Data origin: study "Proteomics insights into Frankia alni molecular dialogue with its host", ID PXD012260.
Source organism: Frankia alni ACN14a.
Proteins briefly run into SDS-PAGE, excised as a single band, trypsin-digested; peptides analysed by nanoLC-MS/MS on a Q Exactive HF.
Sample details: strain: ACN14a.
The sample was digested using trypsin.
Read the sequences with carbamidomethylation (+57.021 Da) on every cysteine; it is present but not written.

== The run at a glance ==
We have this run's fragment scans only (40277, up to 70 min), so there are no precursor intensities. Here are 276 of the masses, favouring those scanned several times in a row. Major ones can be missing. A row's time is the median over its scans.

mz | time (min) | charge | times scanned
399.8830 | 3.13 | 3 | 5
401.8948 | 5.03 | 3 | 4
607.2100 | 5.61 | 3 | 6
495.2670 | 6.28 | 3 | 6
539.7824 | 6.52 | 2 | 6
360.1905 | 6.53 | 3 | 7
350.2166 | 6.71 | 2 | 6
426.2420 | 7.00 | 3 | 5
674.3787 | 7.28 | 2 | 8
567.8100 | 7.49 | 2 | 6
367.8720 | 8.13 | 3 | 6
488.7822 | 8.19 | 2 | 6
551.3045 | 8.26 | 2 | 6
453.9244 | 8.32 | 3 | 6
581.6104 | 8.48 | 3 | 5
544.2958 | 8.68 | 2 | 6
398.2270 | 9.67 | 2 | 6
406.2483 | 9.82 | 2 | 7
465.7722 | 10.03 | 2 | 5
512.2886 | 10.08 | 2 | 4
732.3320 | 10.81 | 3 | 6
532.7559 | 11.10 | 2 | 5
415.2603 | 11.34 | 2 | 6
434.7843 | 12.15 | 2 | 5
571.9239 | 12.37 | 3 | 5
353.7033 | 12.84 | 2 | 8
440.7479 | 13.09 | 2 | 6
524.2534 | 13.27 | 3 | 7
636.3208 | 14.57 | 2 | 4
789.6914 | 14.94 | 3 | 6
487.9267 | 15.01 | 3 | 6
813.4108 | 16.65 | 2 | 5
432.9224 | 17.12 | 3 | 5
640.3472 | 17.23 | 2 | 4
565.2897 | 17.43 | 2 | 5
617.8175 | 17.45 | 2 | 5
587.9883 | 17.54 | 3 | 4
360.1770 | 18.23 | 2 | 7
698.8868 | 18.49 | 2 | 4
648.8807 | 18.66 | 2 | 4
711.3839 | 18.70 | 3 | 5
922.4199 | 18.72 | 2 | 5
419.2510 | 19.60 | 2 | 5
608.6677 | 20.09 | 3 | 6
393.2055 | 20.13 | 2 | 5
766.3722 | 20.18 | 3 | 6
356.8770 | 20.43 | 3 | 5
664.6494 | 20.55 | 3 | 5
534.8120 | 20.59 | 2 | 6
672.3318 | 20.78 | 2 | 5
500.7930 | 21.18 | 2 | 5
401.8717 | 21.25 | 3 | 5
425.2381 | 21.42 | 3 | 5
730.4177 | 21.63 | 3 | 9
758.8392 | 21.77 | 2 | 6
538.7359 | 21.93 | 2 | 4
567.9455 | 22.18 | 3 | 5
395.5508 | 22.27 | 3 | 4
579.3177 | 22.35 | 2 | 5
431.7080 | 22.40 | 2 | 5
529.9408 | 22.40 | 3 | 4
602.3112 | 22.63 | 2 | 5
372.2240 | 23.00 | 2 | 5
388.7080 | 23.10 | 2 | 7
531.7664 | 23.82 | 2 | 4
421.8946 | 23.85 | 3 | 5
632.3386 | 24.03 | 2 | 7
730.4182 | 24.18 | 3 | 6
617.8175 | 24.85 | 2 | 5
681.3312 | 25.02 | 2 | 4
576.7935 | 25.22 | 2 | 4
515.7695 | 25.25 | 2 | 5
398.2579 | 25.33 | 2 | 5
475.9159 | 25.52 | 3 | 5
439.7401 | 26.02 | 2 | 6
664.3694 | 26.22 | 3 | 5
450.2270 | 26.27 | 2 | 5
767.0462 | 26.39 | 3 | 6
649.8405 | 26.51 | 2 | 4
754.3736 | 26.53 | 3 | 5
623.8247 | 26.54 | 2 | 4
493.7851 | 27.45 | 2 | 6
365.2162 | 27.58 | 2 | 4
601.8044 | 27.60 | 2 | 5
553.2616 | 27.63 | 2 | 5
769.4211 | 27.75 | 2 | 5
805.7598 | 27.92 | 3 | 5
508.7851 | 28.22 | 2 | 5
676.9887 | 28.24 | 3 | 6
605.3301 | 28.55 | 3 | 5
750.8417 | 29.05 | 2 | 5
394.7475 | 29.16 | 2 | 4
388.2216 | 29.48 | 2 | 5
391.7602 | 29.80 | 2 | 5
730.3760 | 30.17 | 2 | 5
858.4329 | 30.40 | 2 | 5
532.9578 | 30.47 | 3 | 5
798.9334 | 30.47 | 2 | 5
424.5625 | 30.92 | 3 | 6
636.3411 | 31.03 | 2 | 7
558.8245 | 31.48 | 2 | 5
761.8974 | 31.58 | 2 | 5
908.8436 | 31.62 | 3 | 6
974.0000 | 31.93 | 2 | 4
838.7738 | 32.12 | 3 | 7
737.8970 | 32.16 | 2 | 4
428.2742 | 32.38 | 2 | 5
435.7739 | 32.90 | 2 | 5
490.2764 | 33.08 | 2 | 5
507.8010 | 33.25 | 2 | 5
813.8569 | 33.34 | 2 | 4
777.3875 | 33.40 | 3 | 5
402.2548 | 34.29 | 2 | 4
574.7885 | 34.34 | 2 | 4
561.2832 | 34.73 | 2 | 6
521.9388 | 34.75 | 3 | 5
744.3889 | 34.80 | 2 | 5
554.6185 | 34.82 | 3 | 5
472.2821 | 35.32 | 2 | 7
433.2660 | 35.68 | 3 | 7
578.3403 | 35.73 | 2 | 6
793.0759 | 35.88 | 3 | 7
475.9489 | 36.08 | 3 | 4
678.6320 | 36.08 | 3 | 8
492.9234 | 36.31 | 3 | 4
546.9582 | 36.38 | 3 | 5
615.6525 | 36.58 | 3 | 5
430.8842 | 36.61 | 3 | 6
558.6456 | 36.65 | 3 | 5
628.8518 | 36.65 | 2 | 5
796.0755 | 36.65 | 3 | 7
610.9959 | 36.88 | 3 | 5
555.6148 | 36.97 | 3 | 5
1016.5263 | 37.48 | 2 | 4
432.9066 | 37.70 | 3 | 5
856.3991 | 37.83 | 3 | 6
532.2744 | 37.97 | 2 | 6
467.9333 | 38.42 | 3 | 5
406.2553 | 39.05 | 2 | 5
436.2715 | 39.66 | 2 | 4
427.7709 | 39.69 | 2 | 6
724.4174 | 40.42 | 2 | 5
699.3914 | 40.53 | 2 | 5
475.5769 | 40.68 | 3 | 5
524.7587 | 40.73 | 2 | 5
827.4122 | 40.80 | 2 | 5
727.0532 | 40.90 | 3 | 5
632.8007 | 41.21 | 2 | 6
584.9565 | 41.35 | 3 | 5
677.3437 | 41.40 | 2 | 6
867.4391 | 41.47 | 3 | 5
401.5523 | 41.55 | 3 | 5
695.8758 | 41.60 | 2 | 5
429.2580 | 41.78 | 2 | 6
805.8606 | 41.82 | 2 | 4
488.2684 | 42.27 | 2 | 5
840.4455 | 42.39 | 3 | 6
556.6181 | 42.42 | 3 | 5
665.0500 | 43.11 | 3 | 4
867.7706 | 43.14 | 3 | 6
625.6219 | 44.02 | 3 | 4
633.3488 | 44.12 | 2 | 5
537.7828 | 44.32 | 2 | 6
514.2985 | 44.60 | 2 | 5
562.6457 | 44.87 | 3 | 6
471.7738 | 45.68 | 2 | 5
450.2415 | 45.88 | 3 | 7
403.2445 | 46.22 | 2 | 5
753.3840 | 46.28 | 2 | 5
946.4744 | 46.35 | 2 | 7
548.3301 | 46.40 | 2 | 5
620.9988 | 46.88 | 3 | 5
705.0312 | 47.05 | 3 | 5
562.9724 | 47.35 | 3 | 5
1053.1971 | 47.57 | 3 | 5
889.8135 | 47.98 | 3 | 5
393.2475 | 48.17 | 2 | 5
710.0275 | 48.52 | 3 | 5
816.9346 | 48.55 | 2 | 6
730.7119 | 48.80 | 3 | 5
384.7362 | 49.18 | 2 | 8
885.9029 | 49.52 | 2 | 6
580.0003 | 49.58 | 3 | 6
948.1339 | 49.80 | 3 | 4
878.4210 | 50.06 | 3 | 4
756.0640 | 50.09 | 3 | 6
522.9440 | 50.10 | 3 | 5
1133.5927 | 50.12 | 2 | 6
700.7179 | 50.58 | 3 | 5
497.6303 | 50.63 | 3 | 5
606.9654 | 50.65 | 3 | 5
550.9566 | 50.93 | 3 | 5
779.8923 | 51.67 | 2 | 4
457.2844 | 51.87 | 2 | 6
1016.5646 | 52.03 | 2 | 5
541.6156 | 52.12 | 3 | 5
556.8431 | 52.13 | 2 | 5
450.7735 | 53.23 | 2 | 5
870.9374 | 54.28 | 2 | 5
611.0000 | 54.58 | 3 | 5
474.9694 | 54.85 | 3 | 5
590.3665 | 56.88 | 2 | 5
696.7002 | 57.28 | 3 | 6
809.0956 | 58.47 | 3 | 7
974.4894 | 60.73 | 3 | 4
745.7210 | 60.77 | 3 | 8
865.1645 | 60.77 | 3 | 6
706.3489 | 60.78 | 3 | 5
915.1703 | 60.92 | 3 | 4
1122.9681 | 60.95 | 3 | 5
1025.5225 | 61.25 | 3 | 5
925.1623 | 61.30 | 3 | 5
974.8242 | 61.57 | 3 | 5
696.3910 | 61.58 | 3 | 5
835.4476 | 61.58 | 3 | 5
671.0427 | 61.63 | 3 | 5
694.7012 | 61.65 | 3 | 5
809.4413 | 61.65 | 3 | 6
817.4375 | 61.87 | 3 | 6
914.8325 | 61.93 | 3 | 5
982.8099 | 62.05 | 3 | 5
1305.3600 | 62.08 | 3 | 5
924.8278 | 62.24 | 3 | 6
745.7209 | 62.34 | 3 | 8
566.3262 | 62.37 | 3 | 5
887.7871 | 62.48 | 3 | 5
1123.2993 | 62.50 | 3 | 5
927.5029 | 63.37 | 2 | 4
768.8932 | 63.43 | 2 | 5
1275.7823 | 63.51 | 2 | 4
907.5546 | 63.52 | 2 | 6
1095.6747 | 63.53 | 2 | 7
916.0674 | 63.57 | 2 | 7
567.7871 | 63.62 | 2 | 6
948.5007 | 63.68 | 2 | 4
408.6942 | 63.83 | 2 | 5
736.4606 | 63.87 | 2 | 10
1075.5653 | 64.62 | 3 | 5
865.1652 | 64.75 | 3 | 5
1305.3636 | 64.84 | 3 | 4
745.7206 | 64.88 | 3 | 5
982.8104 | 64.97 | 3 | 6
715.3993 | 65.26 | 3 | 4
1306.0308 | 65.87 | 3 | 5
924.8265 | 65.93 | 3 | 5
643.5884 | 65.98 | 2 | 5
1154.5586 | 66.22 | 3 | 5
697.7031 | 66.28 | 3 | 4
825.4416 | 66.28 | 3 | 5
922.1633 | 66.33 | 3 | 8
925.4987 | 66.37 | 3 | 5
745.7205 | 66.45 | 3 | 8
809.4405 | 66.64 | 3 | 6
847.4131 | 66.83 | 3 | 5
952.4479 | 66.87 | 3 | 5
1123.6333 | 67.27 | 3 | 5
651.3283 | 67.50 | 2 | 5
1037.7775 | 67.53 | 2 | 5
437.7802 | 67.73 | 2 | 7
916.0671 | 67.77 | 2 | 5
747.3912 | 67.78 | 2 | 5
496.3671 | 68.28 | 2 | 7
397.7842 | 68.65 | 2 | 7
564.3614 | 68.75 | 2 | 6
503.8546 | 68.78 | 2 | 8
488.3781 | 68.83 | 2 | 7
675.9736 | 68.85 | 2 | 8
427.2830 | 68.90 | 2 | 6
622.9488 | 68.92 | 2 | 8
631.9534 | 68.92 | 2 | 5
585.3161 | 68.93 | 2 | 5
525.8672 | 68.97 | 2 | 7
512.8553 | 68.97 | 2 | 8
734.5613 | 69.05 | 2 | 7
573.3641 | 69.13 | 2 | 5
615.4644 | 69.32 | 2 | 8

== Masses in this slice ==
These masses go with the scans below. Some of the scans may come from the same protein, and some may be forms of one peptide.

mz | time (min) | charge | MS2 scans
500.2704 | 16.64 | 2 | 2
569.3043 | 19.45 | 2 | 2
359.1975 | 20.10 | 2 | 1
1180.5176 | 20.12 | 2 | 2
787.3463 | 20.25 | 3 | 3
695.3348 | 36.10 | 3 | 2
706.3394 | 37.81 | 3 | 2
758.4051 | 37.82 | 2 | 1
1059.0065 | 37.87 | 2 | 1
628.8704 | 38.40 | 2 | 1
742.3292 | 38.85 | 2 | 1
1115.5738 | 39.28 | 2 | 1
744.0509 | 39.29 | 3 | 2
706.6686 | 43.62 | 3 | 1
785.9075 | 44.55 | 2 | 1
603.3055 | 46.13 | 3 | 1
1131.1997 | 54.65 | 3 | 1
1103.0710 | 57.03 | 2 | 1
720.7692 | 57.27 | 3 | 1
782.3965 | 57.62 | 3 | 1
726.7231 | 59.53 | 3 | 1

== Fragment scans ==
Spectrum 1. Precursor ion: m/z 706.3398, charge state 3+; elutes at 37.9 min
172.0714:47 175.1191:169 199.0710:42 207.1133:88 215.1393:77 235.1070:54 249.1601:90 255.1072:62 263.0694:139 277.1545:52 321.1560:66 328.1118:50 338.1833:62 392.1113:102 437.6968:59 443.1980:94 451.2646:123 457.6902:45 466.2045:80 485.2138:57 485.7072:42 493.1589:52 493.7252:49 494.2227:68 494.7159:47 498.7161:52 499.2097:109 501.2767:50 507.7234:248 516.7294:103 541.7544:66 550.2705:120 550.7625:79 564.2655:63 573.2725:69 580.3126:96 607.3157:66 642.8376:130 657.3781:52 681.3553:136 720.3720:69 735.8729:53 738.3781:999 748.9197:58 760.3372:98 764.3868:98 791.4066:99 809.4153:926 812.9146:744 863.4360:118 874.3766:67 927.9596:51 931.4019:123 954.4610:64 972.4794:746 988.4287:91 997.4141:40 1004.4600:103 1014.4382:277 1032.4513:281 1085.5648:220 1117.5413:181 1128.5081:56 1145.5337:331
Fragment matches:
b2	172.0714
y1	175.1191
YA-CO internal	207.1133
TL internal	215.1393
YA internal	235.1070
LY-CO internal	249.1601
LY internal	277.1545
y2-NH3	321.1560
y2	338.1833
b8^2	437.6968
b4	443.1980
y3	451.2646
b9-NH3^2	457.6902
b9^2	466.2045
b10-H2O^2	507.7234
b10^2	516.7294
b11-H2O^2	564.2655
b11^2	573.2725
y4	580.3126
y5	681.3553
y6-H2O	720.3720
y6	738.3781
b7	760.3372
y7-H2O	791.4066
y7	809.4153
b8	874.3766
b9	931.4019
y8-H2O	954.4610
y8	972.4794
a10	1004.4600
b10-H2O	1014.4382
b10	1032.4513
y9	1085.5648
a11	1117.5413
b11-NH3	1128.5081
b11	1145.5337
Call: NGDRPGYNGTLYAGTEIYR - 99%
Source protein: Leu/Ile/Val/Thr-binding protein putative signal peptide (FRAAL1482, Q0RQN5)

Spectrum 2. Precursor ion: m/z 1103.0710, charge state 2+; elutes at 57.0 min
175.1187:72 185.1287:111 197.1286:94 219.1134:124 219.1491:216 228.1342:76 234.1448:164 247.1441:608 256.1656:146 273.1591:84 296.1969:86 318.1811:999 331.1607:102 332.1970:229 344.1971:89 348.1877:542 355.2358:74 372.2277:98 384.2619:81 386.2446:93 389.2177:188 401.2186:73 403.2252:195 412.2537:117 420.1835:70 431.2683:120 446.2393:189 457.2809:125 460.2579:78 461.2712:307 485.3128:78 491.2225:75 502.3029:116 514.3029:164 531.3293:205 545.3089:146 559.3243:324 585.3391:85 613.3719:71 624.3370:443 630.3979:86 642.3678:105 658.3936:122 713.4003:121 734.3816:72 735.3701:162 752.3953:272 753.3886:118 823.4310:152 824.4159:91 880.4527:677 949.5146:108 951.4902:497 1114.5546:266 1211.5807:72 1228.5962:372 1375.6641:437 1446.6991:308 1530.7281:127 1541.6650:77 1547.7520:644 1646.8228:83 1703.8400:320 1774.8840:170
Fragment matches:
AL internal	185.1287
FA internal	219.1134
a2	219.1491
IN internal	228.1342
y2	234.1448
b2	247.1441
ALA internal	256.1656
b3	318.1811
y3-NH3	331.1607
FAL internal	332.1970
y3	348.1877
b4	431.2683
y4	461.2712
b5	502.3029
a6	531.3293
b6	559.3243
y5	624.3370
a7	630.3979
b7	658.3936
y6-H2O	734.3816
y6-NH3	735.3701
y6	752.3953
y7	823.4310
y8	880.4527
y9	951.4902
y10	1114.5546
y11-NH3	1211.5807
y11	1228.5962
y12	1375.6641
y13	1446.6991
y14-NH3	1530.7281
y14	1547.7520
y15	1646.8228
y16	1703.8400
y17	1774.8840
Call: VFALAGVTAFNYAGAQYINSK - 99%
Source protein: Leu/Ile/Val/Thr-binding protein putative signal peptide (FRAAL1482, Q0RQN5)

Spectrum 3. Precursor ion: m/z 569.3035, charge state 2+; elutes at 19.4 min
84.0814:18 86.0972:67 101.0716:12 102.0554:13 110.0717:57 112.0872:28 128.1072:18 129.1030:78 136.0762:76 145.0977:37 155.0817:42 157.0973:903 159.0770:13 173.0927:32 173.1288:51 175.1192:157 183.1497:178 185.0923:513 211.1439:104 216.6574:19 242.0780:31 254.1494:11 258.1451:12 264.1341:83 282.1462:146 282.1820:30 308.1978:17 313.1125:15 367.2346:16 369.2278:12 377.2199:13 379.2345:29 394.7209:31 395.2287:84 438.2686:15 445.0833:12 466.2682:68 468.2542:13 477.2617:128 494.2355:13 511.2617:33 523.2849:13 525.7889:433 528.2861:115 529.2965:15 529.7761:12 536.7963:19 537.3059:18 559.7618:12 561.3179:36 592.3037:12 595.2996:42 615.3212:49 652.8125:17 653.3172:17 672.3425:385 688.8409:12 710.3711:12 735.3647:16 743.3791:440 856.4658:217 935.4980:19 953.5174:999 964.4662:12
Fragment matches:
Imm-L/I	86.0972
Imm-Q	101.0716
Imm-R-NH3	112.0872
a2	157.0973
y1	175.1192
PL-CO internal	183.1497
b2	185.0923
PL internal	211.1439
a3	254.1494
b3-H2O	264.1341
b3	282.1462
PLA internal	282.1820
PPL internal	308.1978
a4	367.2346
b4-H2O	377.2199
PPLA internal	379.2345
b4	395.2287
a5	438.2686
b5	466.2682
y10-H2O^2	468.2542
y10^2	477.2617
y5-NH3	511.2617
b6	523.2849
y11^2	525.7889
y5	528.2861
b7-H2O	592.3037
y6	615.3212
y7	672.3425
y8	743.3791
y9	856.4658
y10-H2O	935.4980
y10	953.5174
Call: SPPLAGSPQGAR - 99%
Source protein: Aminoglycoside phosphotransferase domain-containing protein (FRAAL2891, Q0RLR9)

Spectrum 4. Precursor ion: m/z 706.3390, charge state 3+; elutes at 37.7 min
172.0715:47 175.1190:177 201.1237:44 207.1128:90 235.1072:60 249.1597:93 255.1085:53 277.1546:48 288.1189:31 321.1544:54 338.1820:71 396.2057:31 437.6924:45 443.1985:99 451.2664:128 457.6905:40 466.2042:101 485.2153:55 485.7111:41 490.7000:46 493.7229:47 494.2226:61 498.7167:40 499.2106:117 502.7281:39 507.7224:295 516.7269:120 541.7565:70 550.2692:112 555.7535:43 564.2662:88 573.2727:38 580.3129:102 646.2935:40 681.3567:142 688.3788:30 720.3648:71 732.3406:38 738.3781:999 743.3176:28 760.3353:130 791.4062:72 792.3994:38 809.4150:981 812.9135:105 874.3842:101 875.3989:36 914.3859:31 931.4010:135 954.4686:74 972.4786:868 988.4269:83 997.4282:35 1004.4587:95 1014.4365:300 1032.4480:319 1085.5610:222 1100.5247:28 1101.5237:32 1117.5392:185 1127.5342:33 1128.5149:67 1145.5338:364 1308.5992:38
Same precursor as scan 1 and at about the same time. The peaks in common include that scan's y2, y3, y4, y5, y6, y7, y8 and y9.
Fragment matches:
b2	172.0715
y1	175.1190
YA-CO internal	207.1128
YA internal	235.1072
LY-CO internal	249.1597
LY internal	277.1546
GTE internal	288.1189
y2-NH3	321.1544
y2	338.1820
y7-H2O^2	396.2057
b8^2	437.6924
b4	443.1985
y3	451.2664
b9-NH3^2	457.6905
b9^2	466.2042
b10-H2O^2	507.7224
b10^2	516.7269
b11-H2O^2	564.2662
b11^2	573.2727
y4	580.3129
b12-NH3^2	646.2935
y5	681.3567
y6-H2O	720.3648
a7	732.3406
y6	738.3781
b7-NH3	743.3176
b7	760.3353
y7-H2O	791.4062
y7	809.4150
b8	874.3842
b9	931.4010
y8-H2O	954.4686
y8	972.4786
a10	1004.4587
b10-H2O	1014.4365
b10	1032.4480
y9	1085.5610
a11	1117.5392
b11-NH3	1128.5149
b11	1145.5338
b12	1308.5992
Call: NGDRPGYNGTLYAGTEIYR - 99%
Source protein: Leu/Ile/Val/Thr-binding protein putative signal peptide (FRAAL1482, Q0RQN5)

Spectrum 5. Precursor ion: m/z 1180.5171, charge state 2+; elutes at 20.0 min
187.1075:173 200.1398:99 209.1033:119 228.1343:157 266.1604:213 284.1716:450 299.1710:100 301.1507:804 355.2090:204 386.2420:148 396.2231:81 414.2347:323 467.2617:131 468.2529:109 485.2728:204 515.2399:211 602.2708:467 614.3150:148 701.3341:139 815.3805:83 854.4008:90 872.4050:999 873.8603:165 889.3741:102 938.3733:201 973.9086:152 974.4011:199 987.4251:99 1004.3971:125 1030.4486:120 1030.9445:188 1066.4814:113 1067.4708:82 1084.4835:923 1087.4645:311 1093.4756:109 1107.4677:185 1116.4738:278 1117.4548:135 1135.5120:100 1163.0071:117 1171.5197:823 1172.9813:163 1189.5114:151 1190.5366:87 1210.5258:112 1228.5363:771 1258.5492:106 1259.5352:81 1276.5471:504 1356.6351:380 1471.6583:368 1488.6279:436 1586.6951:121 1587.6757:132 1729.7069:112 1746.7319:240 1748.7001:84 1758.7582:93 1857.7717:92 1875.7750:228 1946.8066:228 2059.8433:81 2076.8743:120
Fragment matches:
b2	187.1075
NL-CO internal	200.1398
AH internal	209.1033
NL internal	228.1343
y2-H2O	266.1604
y2	284.1716
NLA internal	299.1710
b3	301.1507
y3	355.2090
a4	386.2420
b4-H2O	396.2231
b4	414.2347
b5-H2O	467.2617
b5	485.2728
y4	515.2399
y5	602.2708
b6	614.3150
y6	701.3341
y7	815.3805
y8-H2O	854.4008
y8	872.4050
y16^2	873.8603
b8	889.3741
y17^2	938.3733
y18^2	973.9086
y9	987.4251
b9	1004.3971
y19^2	1030.4486
y19^2 M+1	1030.9445
y10-H2O	1066.4814
y10-NH3	1067.4708
y10	1084.4835
y20^2	1087.4645
b21^2	1107.4677
y11	1171.5197
b11	1189.5114
y12-H2O	1210.5258
y12	1228.5363
b12-H2O	1258.5492
b12-NH3	1259.5352
b12	1276.5471
y13	1356.6351
y14	1471.6583
b14	1488.6279
y15	1586.6951
y16-NH3	1729.7069
y16	1746.7319
b17	1758.7582
y17-H2O	1857.7717
y17	1875.7750
y18	1946.8066
b20	2076.8743
Call: SVNLAECDDKGSPDGNVSCAHK - 99%
Source protein: Leu/Ile/Val/Thr-binding protein putative signal peptide (FRAAL1482, Q0RQN5)

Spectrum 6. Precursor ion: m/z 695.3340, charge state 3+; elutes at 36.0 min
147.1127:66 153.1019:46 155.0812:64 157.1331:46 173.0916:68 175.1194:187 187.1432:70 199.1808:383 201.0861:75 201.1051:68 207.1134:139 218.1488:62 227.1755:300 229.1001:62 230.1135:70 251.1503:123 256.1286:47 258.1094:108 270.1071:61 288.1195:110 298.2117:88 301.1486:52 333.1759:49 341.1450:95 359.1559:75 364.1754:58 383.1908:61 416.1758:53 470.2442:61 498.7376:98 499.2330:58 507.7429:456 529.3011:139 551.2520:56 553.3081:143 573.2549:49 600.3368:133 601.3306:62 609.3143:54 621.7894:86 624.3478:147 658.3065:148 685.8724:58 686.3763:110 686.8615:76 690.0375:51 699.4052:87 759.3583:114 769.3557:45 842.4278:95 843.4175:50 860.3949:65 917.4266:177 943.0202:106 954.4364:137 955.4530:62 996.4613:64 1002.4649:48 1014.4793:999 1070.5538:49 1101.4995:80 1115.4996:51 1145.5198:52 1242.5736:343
Fragment matches:
PG internal	155.0812
AE-CO internal	173.0916
y1	175.1194
a2	199.1808
AE internal	201.0861
PM-CO internal	201.1051
y3^2	207.1134
b2	227.1755
PM internal	229.1001
SAA internal	230.1135
PGT internal	256.1286
AAD internal	258.1094
AES-H2O internal	270.1071
AES internal	288.1195
b3	298.2117
y5^2	301.1486
AESA internal	359.1559
y4	470.2442
y10-H2O^2	498.7376
y10-NH3^2	499.2330
y10^2	507.7429
y12^2	621.7894
y6	658.3065
y7	759.3583
b9	842.4278
y8	860.3949
y9	917.4266
b20^2	955.4530
y10-H2O	996.4613
y10	1014.4793
y11	1145.5198
y12	1242.5736
Call: LLAESAAADPMPGTTGMGHTR - 99%
Source protein: Glutamine--fructose-6-phosphate aminotransferase [isomerizing] (glmS, Q0RRN6)

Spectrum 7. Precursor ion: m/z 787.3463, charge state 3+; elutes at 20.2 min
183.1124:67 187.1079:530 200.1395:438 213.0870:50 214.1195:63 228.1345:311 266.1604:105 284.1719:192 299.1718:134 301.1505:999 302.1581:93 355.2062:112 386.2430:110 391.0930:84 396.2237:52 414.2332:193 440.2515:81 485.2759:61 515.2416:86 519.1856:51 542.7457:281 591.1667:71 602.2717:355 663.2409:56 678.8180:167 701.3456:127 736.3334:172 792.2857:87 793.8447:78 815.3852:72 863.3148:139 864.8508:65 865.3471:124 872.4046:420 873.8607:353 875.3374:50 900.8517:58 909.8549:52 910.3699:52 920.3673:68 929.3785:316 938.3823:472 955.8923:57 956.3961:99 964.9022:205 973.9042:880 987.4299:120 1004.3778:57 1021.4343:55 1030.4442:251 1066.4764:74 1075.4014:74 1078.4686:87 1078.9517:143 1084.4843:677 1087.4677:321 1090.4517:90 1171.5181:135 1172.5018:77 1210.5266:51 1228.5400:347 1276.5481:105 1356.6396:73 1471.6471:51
The same neutral mass as scan 5, at another charge and at about the same time. Shared peaks include scan 5's y12, y13, y14, y16^2, y17^2, y18^2, y19^2 and y20^2.
Fragment matches:
b2	187.1079
NL-CO internal	200.1395
PD internal	213.0870
VN internal	214.1195
NL internal	228.1345
y2-H2O	266.1604
y2	284.1719
NLA internal	299.1718
b3	301.1505
y3	355.2062
a4	386.2430
CDD internal	391.0930
b4-H2O	396.2237
b4	414.2332
b5	485.2759
y4	515.2416
CDDK internal	519.1856
y10^2	542.7457
y5	602.2717
y13^2	678.8180
y6	701.3456
y14^2	736.3334
y15^2	793.8447
y7	815.3852
y16-H2O^2	864.8508
y16-NH3^2	865.3471
y8	872.4046
y16^2	873.8607
y17-H2O^2	929.3785
y17^2	938.3823
y18-H2O^2	964.9022
y18^2	973.9042
y9	987.4299
y19-H2O^2	1021.4343
y19^2	1030.4442
y10-H2O	1066.4764
y20-H2O^2	1078.4686
y20-NH3^2	1078.9517
y10	1084.4843
y20^2	1087.4677
y11	1171.5181
b11-NH3	1172.5018
y12-H2O	1210.5266
y12	1228.5400
b12	1276.5481
y13	1356.6396
y14	1471.6471
Call: SVNLAECDDKGSPDGNVSCAHK - 99%
Source protein: Leu/Ile/Val/Thr-binding protein putative signal peptide (FRAAL1482, Q0RQN5)

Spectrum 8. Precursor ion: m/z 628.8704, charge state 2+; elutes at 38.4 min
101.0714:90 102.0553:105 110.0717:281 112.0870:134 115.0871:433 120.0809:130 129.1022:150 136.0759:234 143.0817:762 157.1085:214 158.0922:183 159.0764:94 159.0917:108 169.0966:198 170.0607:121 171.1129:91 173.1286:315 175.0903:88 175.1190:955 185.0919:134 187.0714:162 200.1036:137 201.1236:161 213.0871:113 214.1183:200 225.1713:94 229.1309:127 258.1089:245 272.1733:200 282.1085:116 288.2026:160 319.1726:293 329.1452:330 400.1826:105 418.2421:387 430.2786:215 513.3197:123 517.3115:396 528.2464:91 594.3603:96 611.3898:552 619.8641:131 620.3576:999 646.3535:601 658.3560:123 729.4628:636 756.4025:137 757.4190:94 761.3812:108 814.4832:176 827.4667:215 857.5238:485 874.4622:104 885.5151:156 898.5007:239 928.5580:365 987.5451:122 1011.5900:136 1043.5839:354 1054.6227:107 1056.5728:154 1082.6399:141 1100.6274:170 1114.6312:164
Fragment matches:
Imm-E	102.0553
Imm-R-NH3	112.0870
y1-H2O	157.1085
y1-NH3	158.0922
y1	175.1190
y2-NH3	229.1309
y4	430.2786
b5-NH3	594.3603
b5	611.3898
parent-H2O^2	619.8641
parent-NH3^2	620.3576
y6	646.3535
y7	761.3812
b7	827.4667
y8	874.4622
b8	898.5007
y9	987.5451
b9	1011.5900
a10	1054.6227
b10	1082.6399
y10	1100.6274
Call: RLLLDSEALAR - 99%
Source protein: Aminoglycoside phosphotransferase domain-containing protein (FRAAL2891, Q0RLR9)

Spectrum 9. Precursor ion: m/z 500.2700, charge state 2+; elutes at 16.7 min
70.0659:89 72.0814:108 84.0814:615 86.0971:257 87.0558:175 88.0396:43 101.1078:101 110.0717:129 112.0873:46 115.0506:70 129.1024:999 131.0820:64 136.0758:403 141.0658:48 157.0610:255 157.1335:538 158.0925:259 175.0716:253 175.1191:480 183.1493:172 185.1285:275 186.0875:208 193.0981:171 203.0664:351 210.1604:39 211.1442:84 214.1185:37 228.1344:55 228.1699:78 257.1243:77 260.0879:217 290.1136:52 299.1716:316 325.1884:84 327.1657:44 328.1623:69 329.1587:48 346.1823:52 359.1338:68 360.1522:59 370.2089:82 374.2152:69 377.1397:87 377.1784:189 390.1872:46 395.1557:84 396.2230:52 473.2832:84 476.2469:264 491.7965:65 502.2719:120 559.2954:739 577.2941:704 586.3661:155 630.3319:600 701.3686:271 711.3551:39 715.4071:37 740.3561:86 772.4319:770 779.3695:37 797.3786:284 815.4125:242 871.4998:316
Fragment matches:
Imm-V	72.0814
Imm-L/I	86.0971
Imm-N	87.0558
Imm-R-NH3	112.0873
a2	157.1335
y1-NH3	158.0925
y1	175.1191
b2	185.1285
AGG internal	186.0875
GGV internal	214.1185
NAA internal	257.1243
b3	299.1716
GGVN internal	328.1623
y3-NH3	329.1587
y3	346.1823
b4	370.2089
y5	502.2719
y6	559.2954
y7	630.3319
y8	701.3686
y9	815.4125
Call: ALNAAGGVNGR - 99%
Source protein: Leu/Ile/Val/Thr-binding protein putative signal peptide (FRAAL1482, Q0RQN5)
Another precursor seems to contribute: KVGELVAQR (2+), giving b2 228.1699, y3 374.2152, y4 473.2832, y5 586.3661, y6 715.4071, y7 772.4319, y8 871.4998

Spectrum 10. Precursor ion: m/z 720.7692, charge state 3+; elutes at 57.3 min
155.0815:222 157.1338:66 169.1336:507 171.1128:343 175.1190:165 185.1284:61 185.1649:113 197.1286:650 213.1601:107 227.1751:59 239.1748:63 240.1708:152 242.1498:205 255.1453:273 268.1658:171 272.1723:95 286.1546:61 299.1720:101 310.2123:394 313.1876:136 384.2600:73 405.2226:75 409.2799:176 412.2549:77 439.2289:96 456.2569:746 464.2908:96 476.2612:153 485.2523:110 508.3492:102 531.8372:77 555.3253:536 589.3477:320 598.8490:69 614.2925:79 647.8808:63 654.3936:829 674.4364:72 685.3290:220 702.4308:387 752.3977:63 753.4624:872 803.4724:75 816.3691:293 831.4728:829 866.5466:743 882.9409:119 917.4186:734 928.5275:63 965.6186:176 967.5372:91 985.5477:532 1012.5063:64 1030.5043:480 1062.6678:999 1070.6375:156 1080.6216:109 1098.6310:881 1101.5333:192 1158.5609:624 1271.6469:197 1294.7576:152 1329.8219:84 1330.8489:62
Fragment matches:
GP internal	155.0815
IA-CO internal	157.1338
PV-CO internal	169.1336
GL internal	171.1128
y1	175.1190
IA internal	185.1284
VI-CO internal	185.1649
PV internal	197.1286
VI internal	213.1601
LI internal	227.1751
y2-NH3	255.1453
GPI internal	268.1658
y2	272.1723
LPV internal	310.2123
b4	405.2226
PVIV internal	409.2799
y4-NH3	439.2289
y4	456.2569
PGLPV internal	464.2908
b5	476.2612
PIALI internal	508.3492
y10^2	531.8372
y5	555.3253
b6	589.3477
b13^2	647.8808
y6	654.3936
a7	674.4364
b7	702.4308
y7	753.4624
a8	803.4724
b8	831.4728
y8	866.5466
b9	928.5275
y9	965.6186
b10-H2O	967.5372
b10	985.5477
y10	1062.6678
a11	1070.6375
b11-H2O	1080.6216
b11	1098.6310
b13	1294.7576
y13	1329.8219
Call: HGPIALIEPGLPVIVVVPSPR - 99%
Source protein: Glutamine--fructose-6-phosphate aminotransferase [isomerizing] (glmS, Q0RRN6)

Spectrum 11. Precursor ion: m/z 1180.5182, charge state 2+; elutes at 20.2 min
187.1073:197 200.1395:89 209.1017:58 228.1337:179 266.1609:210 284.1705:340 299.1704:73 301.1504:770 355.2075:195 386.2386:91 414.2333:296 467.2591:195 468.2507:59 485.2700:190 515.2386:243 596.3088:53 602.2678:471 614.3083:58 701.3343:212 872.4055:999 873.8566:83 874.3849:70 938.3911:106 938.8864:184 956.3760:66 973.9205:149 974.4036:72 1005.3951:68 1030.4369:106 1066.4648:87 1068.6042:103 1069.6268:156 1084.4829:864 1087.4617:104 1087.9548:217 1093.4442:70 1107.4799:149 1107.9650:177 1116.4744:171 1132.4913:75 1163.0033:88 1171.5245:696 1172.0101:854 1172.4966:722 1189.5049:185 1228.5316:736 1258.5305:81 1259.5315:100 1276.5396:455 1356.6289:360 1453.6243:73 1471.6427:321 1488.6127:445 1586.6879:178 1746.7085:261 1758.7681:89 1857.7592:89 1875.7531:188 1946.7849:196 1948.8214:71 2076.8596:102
The same precursor as scan 5 and at about the same time. The peaks in common include that scan's y15, y16, y16^2, y17, y17^2, y18, y19^2 and y20^2.
Fragment matches:
b2	187.1073
NL-CO internal	200.1395
AH internal	209.1017
NL internal	228.1337
y2-H2O	266.1609
y2	284.1705
NLA internal	299.1704
b3	301.1504
y3	355.2075
a4	386.2386
b4	414.2333
b5-H2O	467.2591
b5-NH3	468.2507
b5	485.2700
y4	515.2386
b6-H2O	596.3088
y5	602.2678
b6	614.3083
y6	701.3343
y8	872.4055
y16^2	873.8566
y17^2	938.3911
y17^2 M+1	938.8864
y19^2	1030.4369
y10-H2O	1066.4648
y10	1084.4829
y20^2	1087.4617
y20^2 M+1	1087.9548
b10	1132.4913
y11	1171.5245
parent-NH3^2	1172.0101
b11-NH3	1172.4966
b11	1189.5049
y12	1228.5316
b12-H2O	1258.5305
b12-NH3	1259.5315
b12	1276.5396
y13	1356.6289
y14-H2O	1453.6243
y14	1471.6427
b14	1488.6127
y15	1586.6879
y16	1746.7085
b17	1758.7681
y17-H2O	1857.7592
y17	1875.7531
y18	1946.7849
b20	2076.8596
Call: SVNLAECDDKGSPDGNVSCAHK - 99%
Source protein: Leu/Ile/Val/Thr-binding protein putative signal peptide (FRAAL1482, Q0RQN5)

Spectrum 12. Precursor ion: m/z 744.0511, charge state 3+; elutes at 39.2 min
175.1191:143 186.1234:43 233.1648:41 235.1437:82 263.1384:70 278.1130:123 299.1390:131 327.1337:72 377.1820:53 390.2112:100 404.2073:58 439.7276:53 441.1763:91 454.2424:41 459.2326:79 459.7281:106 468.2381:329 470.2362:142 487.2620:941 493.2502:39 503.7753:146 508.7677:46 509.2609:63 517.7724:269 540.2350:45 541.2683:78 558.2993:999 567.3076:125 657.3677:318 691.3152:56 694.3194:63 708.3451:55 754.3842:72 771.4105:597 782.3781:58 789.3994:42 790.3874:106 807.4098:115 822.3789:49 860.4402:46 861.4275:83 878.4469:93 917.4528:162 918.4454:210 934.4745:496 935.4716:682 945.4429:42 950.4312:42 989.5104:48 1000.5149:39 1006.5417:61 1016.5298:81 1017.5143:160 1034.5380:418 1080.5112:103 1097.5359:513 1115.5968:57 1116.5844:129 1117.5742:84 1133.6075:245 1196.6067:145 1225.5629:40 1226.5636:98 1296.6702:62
Fragment matches:
y1	175.1191
VY-CO internal	235.1437
VY internal	263.1384
YN internal	278.1130
YY-CO internal	299.1390
YY internal	327.1337
YNV internal	377.1820
y3	390.2112
b7^2	404.2073
b8^2	439.7276
YYN internal	441.1763
b9-H2O^2	459.2326
b9-NH3^2	459.7281
b9^2	468.2381
y4-NH3	470.2362
y4	487.2620
b4	493.2502
b10-H2O^2	508.7677
b10-NH3^2	509.2609
b10^2	517.7724
y5-NH3	541.2683
y5	558.2993
b11^2	567.3076
y6	657.3677
b6-NH3	691.3152
b6	708.3451
y7-NH3	754.3842
y7	771.4105
b7-H2O	789.3994
b7-NH3	790.3874
b7	807.4098
b8-H2O	860.4402
b8-NH3	861.4275
b8	878.4469
b9-H2O	917.4528
b9-NH3	918.4454
y8	934.4745
b9	935.4716
a10	1006.5417
b10-H2O	1016.5298
b10-NH3	1017.5143
b10	1034.5380
y9-NH3	1080.5112
y9	1097.5359
b11-H2O	1115.5968
b11-NH3	1116.5844
b11	1133.6075
y10	1196.6067
b12	1296.6702
Call: QNLHTNVAGVVYYNVAPSQR - 99%
Source protein: Leu/Ile/Val/Thr-binding protein putative signal peptide (FRAAL1482, Q0RQN5)

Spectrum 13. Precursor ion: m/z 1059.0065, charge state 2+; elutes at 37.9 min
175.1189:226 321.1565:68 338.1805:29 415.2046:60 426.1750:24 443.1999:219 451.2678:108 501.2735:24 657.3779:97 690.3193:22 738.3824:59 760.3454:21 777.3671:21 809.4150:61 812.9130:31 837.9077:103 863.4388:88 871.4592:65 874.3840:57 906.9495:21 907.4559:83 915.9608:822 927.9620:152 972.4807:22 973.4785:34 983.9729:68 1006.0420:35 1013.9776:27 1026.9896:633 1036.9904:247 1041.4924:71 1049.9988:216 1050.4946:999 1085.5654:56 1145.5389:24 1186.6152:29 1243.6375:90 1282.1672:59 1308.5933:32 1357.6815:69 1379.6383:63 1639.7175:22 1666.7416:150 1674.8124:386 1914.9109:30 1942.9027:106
Same neutral mass as scan 1, in a different charge state and at about the same time. Recurring here: that scan's b11, y1, y2, y3, y6, y7, y8 and y9.
Fragment matches:
y1	175.1189
y2-NH3	321.1565
y2	338.1805
a4	415.2046
b4-NH3	426.1750
b4	443.1999
y3	451.2678
b13^2	690.3193
y6	738.3824
b7	760.3454
y7	809.4150
y15^2	837.9077
b8	874.3840
y16-H2O^2	906.9495
y16-NH3^2	907.4559
y16^2	915.9608
y8	972.4807
y17^2	973.4785
parent-H2O^2	1049.9988
parent-NH3^2	1050.4946
y9	1085.5654
b11	1145.5389
y10	1186.6152
y11	1243.6375
b12	1308.5933
y12	1357.6815
b13	1379.6383
b16	1666.7416
y15	1674.8124
a18	1914.9109
b18	1942.9027
Call: NGDRPGYNGTLYAGTEIYR - 99%
Source protein: Leu/Ile/Val/Thr-binding protein putative signal peptide (FRAAL1482, Q0RQN5)

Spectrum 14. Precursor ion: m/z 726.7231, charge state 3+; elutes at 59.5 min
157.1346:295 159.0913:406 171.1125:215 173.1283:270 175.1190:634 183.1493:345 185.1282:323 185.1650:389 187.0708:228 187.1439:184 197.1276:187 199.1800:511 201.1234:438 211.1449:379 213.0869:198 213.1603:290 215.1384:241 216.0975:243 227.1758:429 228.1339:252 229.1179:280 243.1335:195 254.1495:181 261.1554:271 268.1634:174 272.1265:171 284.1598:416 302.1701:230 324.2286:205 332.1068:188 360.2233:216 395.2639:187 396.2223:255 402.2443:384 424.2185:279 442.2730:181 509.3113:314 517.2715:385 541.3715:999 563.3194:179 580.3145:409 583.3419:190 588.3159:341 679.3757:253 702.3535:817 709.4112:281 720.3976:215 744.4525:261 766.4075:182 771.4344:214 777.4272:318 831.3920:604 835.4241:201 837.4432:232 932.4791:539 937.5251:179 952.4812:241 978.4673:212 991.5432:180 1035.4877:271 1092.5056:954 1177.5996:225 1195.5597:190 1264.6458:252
Fragment matches:
b3-H2O	284.1598
b3	302.1701
y11-H2O^2	580.3145
y7	777.4272
y9	991.5432
y11	1177.5996
y12	1264.6458
Call: STLVIAISQ[Deamidated]SGETLDTLMAVK - 45% or TLVSEIHVVTDPNPACRIR with an M+1 precursor - 10% or STLVIAISQSGETLDTLMAVK with an M+1 precursor - 10%
Source protein: Glutamine--fructose-6-phosphate aminotransferase [isomerizing] (glmS, Q0RRN6), if the peptide is right

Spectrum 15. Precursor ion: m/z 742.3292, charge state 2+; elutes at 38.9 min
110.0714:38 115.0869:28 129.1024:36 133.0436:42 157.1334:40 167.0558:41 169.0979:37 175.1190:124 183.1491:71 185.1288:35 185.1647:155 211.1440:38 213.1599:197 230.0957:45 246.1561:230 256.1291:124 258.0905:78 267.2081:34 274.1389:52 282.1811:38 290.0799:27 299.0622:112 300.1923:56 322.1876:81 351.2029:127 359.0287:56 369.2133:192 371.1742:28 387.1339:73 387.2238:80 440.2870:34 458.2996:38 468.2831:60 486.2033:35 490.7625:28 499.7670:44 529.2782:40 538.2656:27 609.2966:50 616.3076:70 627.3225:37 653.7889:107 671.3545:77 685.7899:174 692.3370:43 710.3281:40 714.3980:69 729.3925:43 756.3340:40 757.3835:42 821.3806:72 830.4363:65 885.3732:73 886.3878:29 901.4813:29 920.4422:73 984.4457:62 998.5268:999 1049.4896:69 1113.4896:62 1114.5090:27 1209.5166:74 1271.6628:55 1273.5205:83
Fragment matches:
Imm-C(cam)	133.0436
y1	175.1190
a2	183.1491
b2	211.1440
y2	322.1876
b3	371.1742
y4	538.2656
y5	609.2966
y11-CH4SO^2	653.7889
y11^2	685.7899
y6-CH4SO	692.3370
parent-CH4SO^2	710.3281
y6	756.3340
y7-CH4SO	821.3806
y7	885.3732
y8-CH4SO	920.4422
y8	984.4457
y9-CH4SO	1049.4896
y9	1113.4896
y10-CH4SO	1209.5166
y10	1273.5205
Call: LPCEVEM[Oxidation]ASEFR - 99%
Source protein: Glutamine--fructose-6-phosphate aminotransferase [isomerizing] (glmS, Q0RRN6)
Another precursor seems to contribute: LVSSVPATISPADAR (2+), giving b2 213.1599, y2 246.1561, b3 300.1923, b4 387.2238, y6 616.3076, y7 729.3925, y8 830.4363, y10 998.5268, y13 1271.6628

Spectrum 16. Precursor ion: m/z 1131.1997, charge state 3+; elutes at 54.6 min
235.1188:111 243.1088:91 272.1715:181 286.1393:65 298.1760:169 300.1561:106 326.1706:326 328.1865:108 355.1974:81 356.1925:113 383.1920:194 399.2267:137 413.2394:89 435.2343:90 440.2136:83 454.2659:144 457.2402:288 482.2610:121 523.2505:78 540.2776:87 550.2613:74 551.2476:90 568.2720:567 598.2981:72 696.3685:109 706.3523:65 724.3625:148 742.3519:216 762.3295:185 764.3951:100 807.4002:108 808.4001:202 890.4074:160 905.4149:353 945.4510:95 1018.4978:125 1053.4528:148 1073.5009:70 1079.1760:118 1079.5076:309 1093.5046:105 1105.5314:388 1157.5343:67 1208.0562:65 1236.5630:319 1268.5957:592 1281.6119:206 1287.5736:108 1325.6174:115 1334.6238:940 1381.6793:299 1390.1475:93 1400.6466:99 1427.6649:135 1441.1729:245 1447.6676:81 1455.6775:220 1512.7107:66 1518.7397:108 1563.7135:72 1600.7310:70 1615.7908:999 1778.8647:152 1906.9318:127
Fragment matches:
PH internal	235.1188
GGQ internal	243.1088
y2	272.1715
DIG internal	286.1393
PDI internal	326.1706
PVGT internal	355.1974
IGGQ internal	356.1925
PDIG internal	383.1920
y3	435.2343
PDIGG internal	440.2136
a5	454.2659
b5	482.2610
PDIGGQ internal	568.2720
y4	598.2981
a8	696.3685
b8-H2O	706.3523
b8	724.3625
y6	742.3519
y13^2	808.4001
y7	905.4149
y15-NH3^2	945.4510
y8	1018.4978
y28^3	1079.1760
y28^3 M+1	1079.5076
y9	1105.5314
y18^2	1157.5343
y19^2	1208.0562
y20^2	1236.5630
y10	1268.5957
b24^2	1325.6174
y22^2	1334.6238
y11	1381.6793
y23-NH3^2	1390.1475
y25^2	1455.6775
y12	1518.7397
b29-NH3^2	1600.7310
y13	1615.7908
y14	1778.8647
Call: GVPDIGGQPVGTEYDQYPHLYSIYGSYYPR - 99%
Source protein: Leu/Ile/Val/Thr-binding protein putative signal peptide (FRAAL1482, Q0RQN5)

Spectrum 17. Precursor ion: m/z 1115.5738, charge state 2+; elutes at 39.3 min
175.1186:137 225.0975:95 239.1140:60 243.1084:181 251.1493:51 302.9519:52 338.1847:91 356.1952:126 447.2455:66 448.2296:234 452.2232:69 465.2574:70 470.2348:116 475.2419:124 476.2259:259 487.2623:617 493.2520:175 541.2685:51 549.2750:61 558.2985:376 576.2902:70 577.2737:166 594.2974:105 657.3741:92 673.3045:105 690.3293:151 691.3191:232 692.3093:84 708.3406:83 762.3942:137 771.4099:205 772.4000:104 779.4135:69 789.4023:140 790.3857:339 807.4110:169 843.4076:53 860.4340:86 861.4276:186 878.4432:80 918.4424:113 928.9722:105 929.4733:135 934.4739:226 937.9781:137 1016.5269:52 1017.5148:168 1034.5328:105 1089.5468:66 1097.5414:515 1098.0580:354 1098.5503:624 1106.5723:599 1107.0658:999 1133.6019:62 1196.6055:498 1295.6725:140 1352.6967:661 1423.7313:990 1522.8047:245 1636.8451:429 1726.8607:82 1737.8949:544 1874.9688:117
Same neutral mass as scan 12, in a different charge state and at about the same time. Shared peaks include scan 12's y1, y4, y5, y6, y7, y8, y9 and y10.
Fragment matches:
y1	175.1186
b2-H2O	225.0975
HT internal	239.1140
b2	243.1084
LH internal	251.1493
b3-H2O	338.1847
b3	356.1952
HTNV internal	452.2232
a4	465.2574
y4-NH3	470.2348
b4-H2O	475.2419
b4-NH3	476.2259
y4	487.2623
b4	493.2520
y5-NH3	541.2685
y5	558.2985
b5-H2O	576.2902
b5-NH3	577.2737
b5	594.2974
y6	657.3741
b6-H2O	690.3293
b6-NH3	691.3191
b6	708.3406
y7	771.4099
a7	779.4135
b7-H2O	789.4023
b7-NH3	790.3857
b7	807.4110
b8-H2O	860.4340
b8-NH3	861.4276
b8	878.4432
b9-NH3	918.4424
y17-H2O^2	928.9722
y17-NH3^2	929.4733
y8	934.4739
y17^2	937.9781
b10-H2O	1016.5269
b10-NH3	1017.5148
b10	1034.5328
y9	1097.5414
y9 M+1	1098.5503
parent-H2O^2	1106.5723
parent-NH3^2	1107.0658
b11	1133.6019
y10	1196.6055
y11	1295.6725
y12	1352.6967
y13	1423.7313
y14	1522.8047
y15	1636.8451
b16-NH3	1726.8607
y16	1737.8949
Call: QNLHTNVAGVVYYNVAPSQR - 99%
Source protein: Leu/Ile/Val/Thr-binding protein putative signal peptide (FRAAL1482, Q0RQN5)

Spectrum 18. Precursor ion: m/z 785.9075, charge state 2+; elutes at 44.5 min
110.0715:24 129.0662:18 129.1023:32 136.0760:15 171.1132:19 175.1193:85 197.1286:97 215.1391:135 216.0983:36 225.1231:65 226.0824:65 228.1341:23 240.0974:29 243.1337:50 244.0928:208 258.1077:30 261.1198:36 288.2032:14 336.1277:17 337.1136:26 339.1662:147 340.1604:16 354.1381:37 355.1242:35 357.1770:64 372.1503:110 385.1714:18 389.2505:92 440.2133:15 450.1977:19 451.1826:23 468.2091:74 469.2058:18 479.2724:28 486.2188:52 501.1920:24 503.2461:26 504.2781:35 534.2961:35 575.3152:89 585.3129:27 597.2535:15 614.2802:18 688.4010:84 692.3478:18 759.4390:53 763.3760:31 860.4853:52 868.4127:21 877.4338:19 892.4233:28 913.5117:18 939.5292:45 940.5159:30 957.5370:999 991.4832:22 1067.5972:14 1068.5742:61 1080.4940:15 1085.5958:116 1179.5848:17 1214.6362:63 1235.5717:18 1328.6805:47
Fragment matches:
y1	175.1193
a2	215.1391
NE-CO internal	216.0983
b2-H2O	225.1231
NE-H2O internal	226.0824
IN internal	228.1341
EQ-H2O internal	240.0974
b2	243.1337
NE internal	244.0928
EQ internal	258.1077
y2	288.2032
b3-H2O	339.1662
NEQ-H2O internal	354.1381
b3	357.1770
NEQ internal	372.1503
y3	389.2505
b4-H2O	468.2091
NEQP internal	469.2058
y9^2	479.2724
b4	486.2188
y4	504.2781
y10-H2O^2	534.2961
y5	575.3152
b5-NH3	597.2535
b5	614.2802
y6	688.4010
y7	759.4390
y8	860.4853
y9-H2O	939.5292
y9-NH3	940.5159
y9	957.5370
y10-NH3	1068.5742
y10	1085.5958
y11	1214.6362
y12	1328.6805
Call: EINEQPTALADTLR - 99%
Source protein: Glutamine--fructose-6-phosphate aminotransferase [isomerizing] (glmS, Q0RRN6)

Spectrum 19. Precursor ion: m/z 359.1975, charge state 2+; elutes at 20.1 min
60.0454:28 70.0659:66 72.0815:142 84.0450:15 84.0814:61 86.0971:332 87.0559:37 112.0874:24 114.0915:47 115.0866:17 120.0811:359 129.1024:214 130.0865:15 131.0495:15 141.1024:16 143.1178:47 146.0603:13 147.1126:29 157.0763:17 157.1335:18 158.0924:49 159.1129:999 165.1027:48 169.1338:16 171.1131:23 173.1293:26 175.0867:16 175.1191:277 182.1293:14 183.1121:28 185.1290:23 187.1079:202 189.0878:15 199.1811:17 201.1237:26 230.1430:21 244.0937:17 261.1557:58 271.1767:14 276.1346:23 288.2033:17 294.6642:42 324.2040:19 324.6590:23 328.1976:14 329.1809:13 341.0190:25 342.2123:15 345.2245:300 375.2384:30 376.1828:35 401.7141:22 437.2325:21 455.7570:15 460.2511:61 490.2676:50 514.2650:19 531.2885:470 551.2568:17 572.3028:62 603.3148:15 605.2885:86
Fragment matches:
a1	60.0454
Imm-V	72.0815
Imm-L/I	86.0971
Imm-R-NH3	112.0874
VA-CO internal	143.1178
y1-NH3	158.0924
a2	159.1129
VA internal	171.1131
y1	175.1191
b2	187.1079
ADG internal	244.0937
y2-NH3	271.1767
y2	288.2033
y3-NH3	328.1976
y3	345.2245
y4	460.2511
y5-NH3	514.2650
y5	531.2885
Call: SVADGLR - 99%
Source protein: Leu/Ile/Val/Thr-binding protein putative signal peptide (FRAAL1482, Q0RQN5)

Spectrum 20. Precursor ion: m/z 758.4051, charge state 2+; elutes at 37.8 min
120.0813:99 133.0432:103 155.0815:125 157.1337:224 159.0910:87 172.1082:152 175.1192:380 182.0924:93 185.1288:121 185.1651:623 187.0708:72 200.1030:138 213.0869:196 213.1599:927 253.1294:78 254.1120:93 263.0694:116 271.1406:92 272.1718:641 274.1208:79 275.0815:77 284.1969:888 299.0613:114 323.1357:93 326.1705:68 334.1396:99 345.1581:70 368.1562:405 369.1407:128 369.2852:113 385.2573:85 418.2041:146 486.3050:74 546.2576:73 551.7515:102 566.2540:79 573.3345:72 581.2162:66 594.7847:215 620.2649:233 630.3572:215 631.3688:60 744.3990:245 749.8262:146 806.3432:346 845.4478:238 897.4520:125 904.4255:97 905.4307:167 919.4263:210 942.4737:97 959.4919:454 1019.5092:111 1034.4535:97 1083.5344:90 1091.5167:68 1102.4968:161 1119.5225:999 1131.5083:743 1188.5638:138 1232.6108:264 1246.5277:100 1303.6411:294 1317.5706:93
Fragment matches:
Imm-C(cam)	133.0432
LA-CO internal	157.1337
y1	175.1192
LA internal	185.1288
a2	185.1651
b2	213.1599
y2	272.1718
IC internal	274.1208
CN internal	275.0815
b3	284.1969
AIC internal	345.1581
y3	385.2573
y4	486.3050
y10-NH3^2	551.7515
y5	573.3345
y6	630.3572
y7	744.3990
y8	845.4478
y9	959.4919
y10-NH3	1102.4968
y10	1119.5225
y11	1232.6108
y12	1303.6411
Call: VLAICNTNGSTIPR - 90%
Source protein: Glutamine--fructose-6-phosphate aminotransferase [isomerizing] (glmS, Q0RRN6)
Another precursor seems to contribute: QAADPDLWSDQDR (2+), giving b2 200.1030, b3 271.1406, y3 418.2041, y5 620.2649, y6 806.3432, y7 919.4263, y8 1034.4535, y9 1131.5083, y10 1246.5277, y11 1317.5706

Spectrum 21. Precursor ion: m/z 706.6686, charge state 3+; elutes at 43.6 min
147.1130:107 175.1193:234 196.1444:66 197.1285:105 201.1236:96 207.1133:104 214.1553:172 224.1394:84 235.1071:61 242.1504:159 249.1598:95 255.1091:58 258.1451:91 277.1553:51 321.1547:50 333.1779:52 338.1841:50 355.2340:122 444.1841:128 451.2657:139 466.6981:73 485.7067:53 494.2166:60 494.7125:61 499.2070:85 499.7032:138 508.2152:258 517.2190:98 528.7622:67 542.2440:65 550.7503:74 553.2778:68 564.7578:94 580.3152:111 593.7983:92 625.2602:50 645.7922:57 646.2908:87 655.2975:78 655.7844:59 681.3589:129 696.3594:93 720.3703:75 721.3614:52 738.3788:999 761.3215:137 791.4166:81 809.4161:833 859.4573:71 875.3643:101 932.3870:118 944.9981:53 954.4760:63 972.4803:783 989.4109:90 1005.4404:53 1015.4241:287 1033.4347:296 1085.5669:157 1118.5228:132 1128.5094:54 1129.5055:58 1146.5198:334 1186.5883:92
Relative to scan 13, the neutral mass is about 0.99 Da heavier. The peaks in common include scan 13's y1, y2, y3, y6, y7, y8 and y9. Shifted by that mass: scan 13's b4 to 444.1841, b7 to 761.3215, b8 to 875.3643, b11 to 1146.5198.
Fragment matches:
y1	175.1193
YA-CO internal	207.1133
YA internal	235.1071
LY-CO internal	249.1598
LY internal	277.1553
y2-NH3	321.1547
y2	338.1841
b4	444.1841
y3	451.2657
b9^2	466.6981
b10-H2O^2	508.2152
b10^2	517.2190
b11-H2O^2	564.7578
y4	580.3152
b12-H2O^2	646.2908
b12^2	655.2975
y5	681.3589
y6-H2O	720.3703
y6	738.3788
b7	761.3215
y7	809.4161
b8	875.3643
b9	932.3870
y8-H2O	954.4760
y8	972.4803
a10	1005.4404
b10-H2O	1015.4241
b10	1033.4347
y9	1085.5669
a11	1118.5228
b11-H2O	1128.5094
b11-H2O M+1	1129.5055
b11	1146.5198
Call: N[Deamidated]GDRPGYNGTLYAGTEIYR - 95%
Source protein: Leu/Ile/Val/Thr-binding protein putative signal peptide (FRAAL1482, Q0RQN5)

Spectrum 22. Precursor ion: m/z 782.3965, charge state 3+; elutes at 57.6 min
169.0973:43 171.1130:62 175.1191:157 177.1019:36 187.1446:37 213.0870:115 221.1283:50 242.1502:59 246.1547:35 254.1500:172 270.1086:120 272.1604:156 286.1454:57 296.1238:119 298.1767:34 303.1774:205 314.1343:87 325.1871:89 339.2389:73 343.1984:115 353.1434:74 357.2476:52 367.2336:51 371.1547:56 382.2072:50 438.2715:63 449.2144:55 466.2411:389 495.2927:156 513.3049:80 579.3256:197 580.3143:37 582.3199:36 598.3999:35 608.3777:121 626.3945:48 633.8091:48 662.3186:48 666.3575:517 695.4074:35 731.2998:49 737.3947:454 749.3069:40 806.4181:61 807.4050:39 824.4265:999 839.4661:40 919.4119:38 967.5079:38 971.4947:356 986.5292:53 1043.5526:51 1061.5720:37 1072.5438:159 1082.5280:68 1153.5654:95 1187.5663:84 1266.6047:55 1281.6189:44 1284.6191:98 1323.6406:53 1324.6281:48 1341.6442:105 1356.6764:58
Fragment matches:
b2	171.1130
y1	175.1191
PD internal	213.0870
IAG internal	242.1502
y2	246.1547
b3-H2O	254.1500
GPD internal	270.1086
b3	272.1604
PDT-H2O internal	296.1238
y3	303.1774
PDT internal	314.1343
GTIA internal	343.1984
b4-H2O	367.2336
GPDT internal	371.1547
b5-H2O	438.2715
y4-NH3	449.2144
y4	466.2411
b6-H2O	495.2927
b6	513.3049
y5	579.3256
b7-H2O	608.3777
y12-H2O^2	633.8091
y13-H2O^2	662.3186
y6	666.3575
b8-H2O	695.4074
y7	737.3947
y8-H2O	806.4181
y8-NH3	807.4050
y8	824.4265
b10-H2O	839.4661
y9	971.4947
b11-H2O	986.5292
b12-H2O	1043.5526
b12	1061.5720
y10	1072.5438
y11	1187.5663
y12-H2O	1266.6047
y12	1284.6191
y13-H2O	1323.6406
y13-NH3	1324.6281
y13	1341.6442
b15-H2O	1356.6764
Call: IGTIAGLSSGFGPDTFSASLYGAR - 99%
Source protein: Leu/Ile/Val/Thr-binding protein putative signal peptide (FRAAL1482, Q0RQN5)

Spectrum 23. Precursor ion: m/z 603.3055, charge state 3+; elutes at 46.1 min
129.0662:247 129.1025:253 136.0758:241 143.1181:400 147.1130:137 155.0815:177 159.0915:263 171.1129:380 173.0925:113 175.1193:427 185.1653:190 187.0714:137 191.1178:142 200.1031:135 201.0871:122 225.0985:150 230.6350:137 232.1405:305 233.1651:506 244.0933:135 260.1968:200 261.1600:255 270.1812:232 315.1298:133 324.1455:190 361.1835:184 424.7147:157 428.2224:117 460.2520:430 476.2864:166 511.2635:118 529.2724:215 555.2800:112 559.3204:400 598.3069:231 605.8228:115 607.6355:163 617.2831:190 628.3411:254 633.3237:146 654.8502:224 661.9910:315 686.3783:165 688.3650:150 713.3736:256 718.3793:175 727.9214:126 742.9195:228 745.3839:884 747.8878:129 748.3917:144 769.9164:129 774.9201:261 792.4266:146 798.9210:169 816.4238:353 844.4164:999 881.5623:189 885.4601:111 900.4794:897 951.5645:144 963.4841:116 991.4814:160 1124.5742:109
Fragment matches:
y1	175.1193
y2	232.1405
y3	361.1835
b4	428.2224
y4	460.2520
b5-H2O	511.2635
b5	529.2724
y5	559.3204
b6	628.3411
y6	688.3650
y7	745.3839
y8	816.4238
b8	844.4164
y9	963.4841
b9	991.4814
Call: RDGVTVTDFAGEVVEGR with an M+1 precursor - 99%
Source protein: Glutamine--fructose-6-phosphate aminotransferase [isomerizing] (glmS, Q0RRN6)

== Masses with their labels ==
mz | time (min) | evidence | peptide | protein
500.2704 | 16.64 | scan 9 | ALNAAGGVNGR | Leu/Ile/Val/Thr-binding protein putative signal peptide (Q0RQN5)
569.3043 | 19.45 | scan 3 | SPPLAGSPQGAR | Aminoglycoside phosphotransferase domain-containing protein (Q0RLR9)
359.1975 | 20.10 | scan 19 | SVADGLR | Leu/Ile/Val/Thr-binding protein putative signal peptide (Q0RQN5)
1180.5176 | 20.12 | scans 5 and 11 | SVNLAECDDKGSPDGNVSCAHK | Leu/Ile/Val/Thr-binding protein putative signal peptide (Q0RQN5)
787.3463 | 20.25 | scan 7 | SVNLAECDDKGSPDGNVSCAHK | Leu/Ile/Val/Thr-binding protein putative signal peptide (Q0RQN5)
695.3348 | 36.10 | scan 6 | LLAESAAADPMPGTTGMGHTR | glmS
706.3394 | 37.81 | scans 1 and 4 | NGDRPGYNGTLYAGTEIYR | Leu/Ile/Val/Thr-binding protein putative signal peptide (Q0RQN5)
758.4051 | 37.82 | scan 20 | VLAICNTNGSTIPR | glmS
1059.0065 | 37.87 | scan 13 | NGDRPGYNGTLYAGTEIYR | Leu/Ile/Val/Thr-binding protein putative signal peptide (Q0RQN5)
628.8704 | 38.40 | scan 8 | RLLLDSEALAR | Aminoglycoside phosphotransferase domain-containing protein (Q0RLR9)
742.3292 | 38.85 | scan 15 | LPCEVEM[Oxidation]ASEFR | glmS
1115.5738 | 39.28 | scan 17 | QNLHTNVAGVVYYNVAPSQR | Leu/Ile/Val/Thr-binding protein putative signal peptide (Q0RQN5)
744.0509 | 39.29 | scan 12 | QNLHTNVAGVVYYNVAPSQR | Leu/Ile/Val/Thr-binding protein putative signal peptide (Q0RQN5)
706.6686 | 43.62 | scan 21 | N[Deamidated]GDRPGYNGTLYAGTEIYR | Leu/Ile/Val/Thr-binding protein putative signal peptide (Q0RQN5)
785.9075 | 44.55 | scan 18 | EINEQPTALADTLR | glmS
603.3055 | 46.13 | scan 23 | RDGVTVTDFAGEVVEGR with an M+1 precursor | glmS
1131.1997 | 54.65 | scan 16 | GVPDIGGQPVGTEYDQYPHLYSIYGSYYPR | Leu/Ile/Val/Thr-binding protein putative signal peptide (Q0RQN5)
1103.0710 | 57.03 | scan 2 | VFALAGVTAFNYAGAQYINSK | Leu/Ile/Val/Thr-binding protein putative signal peptide (Q0RQN5)
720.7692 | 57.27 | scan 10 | HGPIALIEPGLPVIVVVPSPR | glmS
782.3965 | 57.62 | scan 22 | IGTIAGLSSGFGPDTFSASLYGAR | Leu/Ile/Val/Thr-binding protein putative signal peptide (Q0RQN5)
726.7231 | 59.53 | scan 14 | STLVIAISQ[Deamidated]SGETLDTLMAVK (only a guess) | glmS, if the peptide is right

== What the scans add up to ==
- Scans 1, 2, 4, 5, 7, 9, 11, 12, 13, 16, 17, 19, 21 and 22: 8 peptides of Leu/Ile/Val/Thr-binding protein putative signal peptide (FRAAL1482, Q0RQN5). These scans cover residues 56-79, 84-116, 123-192, 196-215 and 219-225 of its 449 residues.
- Scans 3 and 8: 2 peptides of Aminoglycoside phosphotransferase domain-containing protein (FRAAL2891, Q0RLR9). These scans cover residues 40-51 and 325-335 of its 338 residues.
- Scans 6, 10, 15, 18, 20 and 23: 6 peptides of Glutamine--fructose-6-phosphate aminotransferase [isomerizing] (glmS, Q0RRN6). These scans cover residues 57-77, 265-281, 304-317, 369-380, 418-431 and 553-573 of its 661 residues. Scan 14 may belong here too.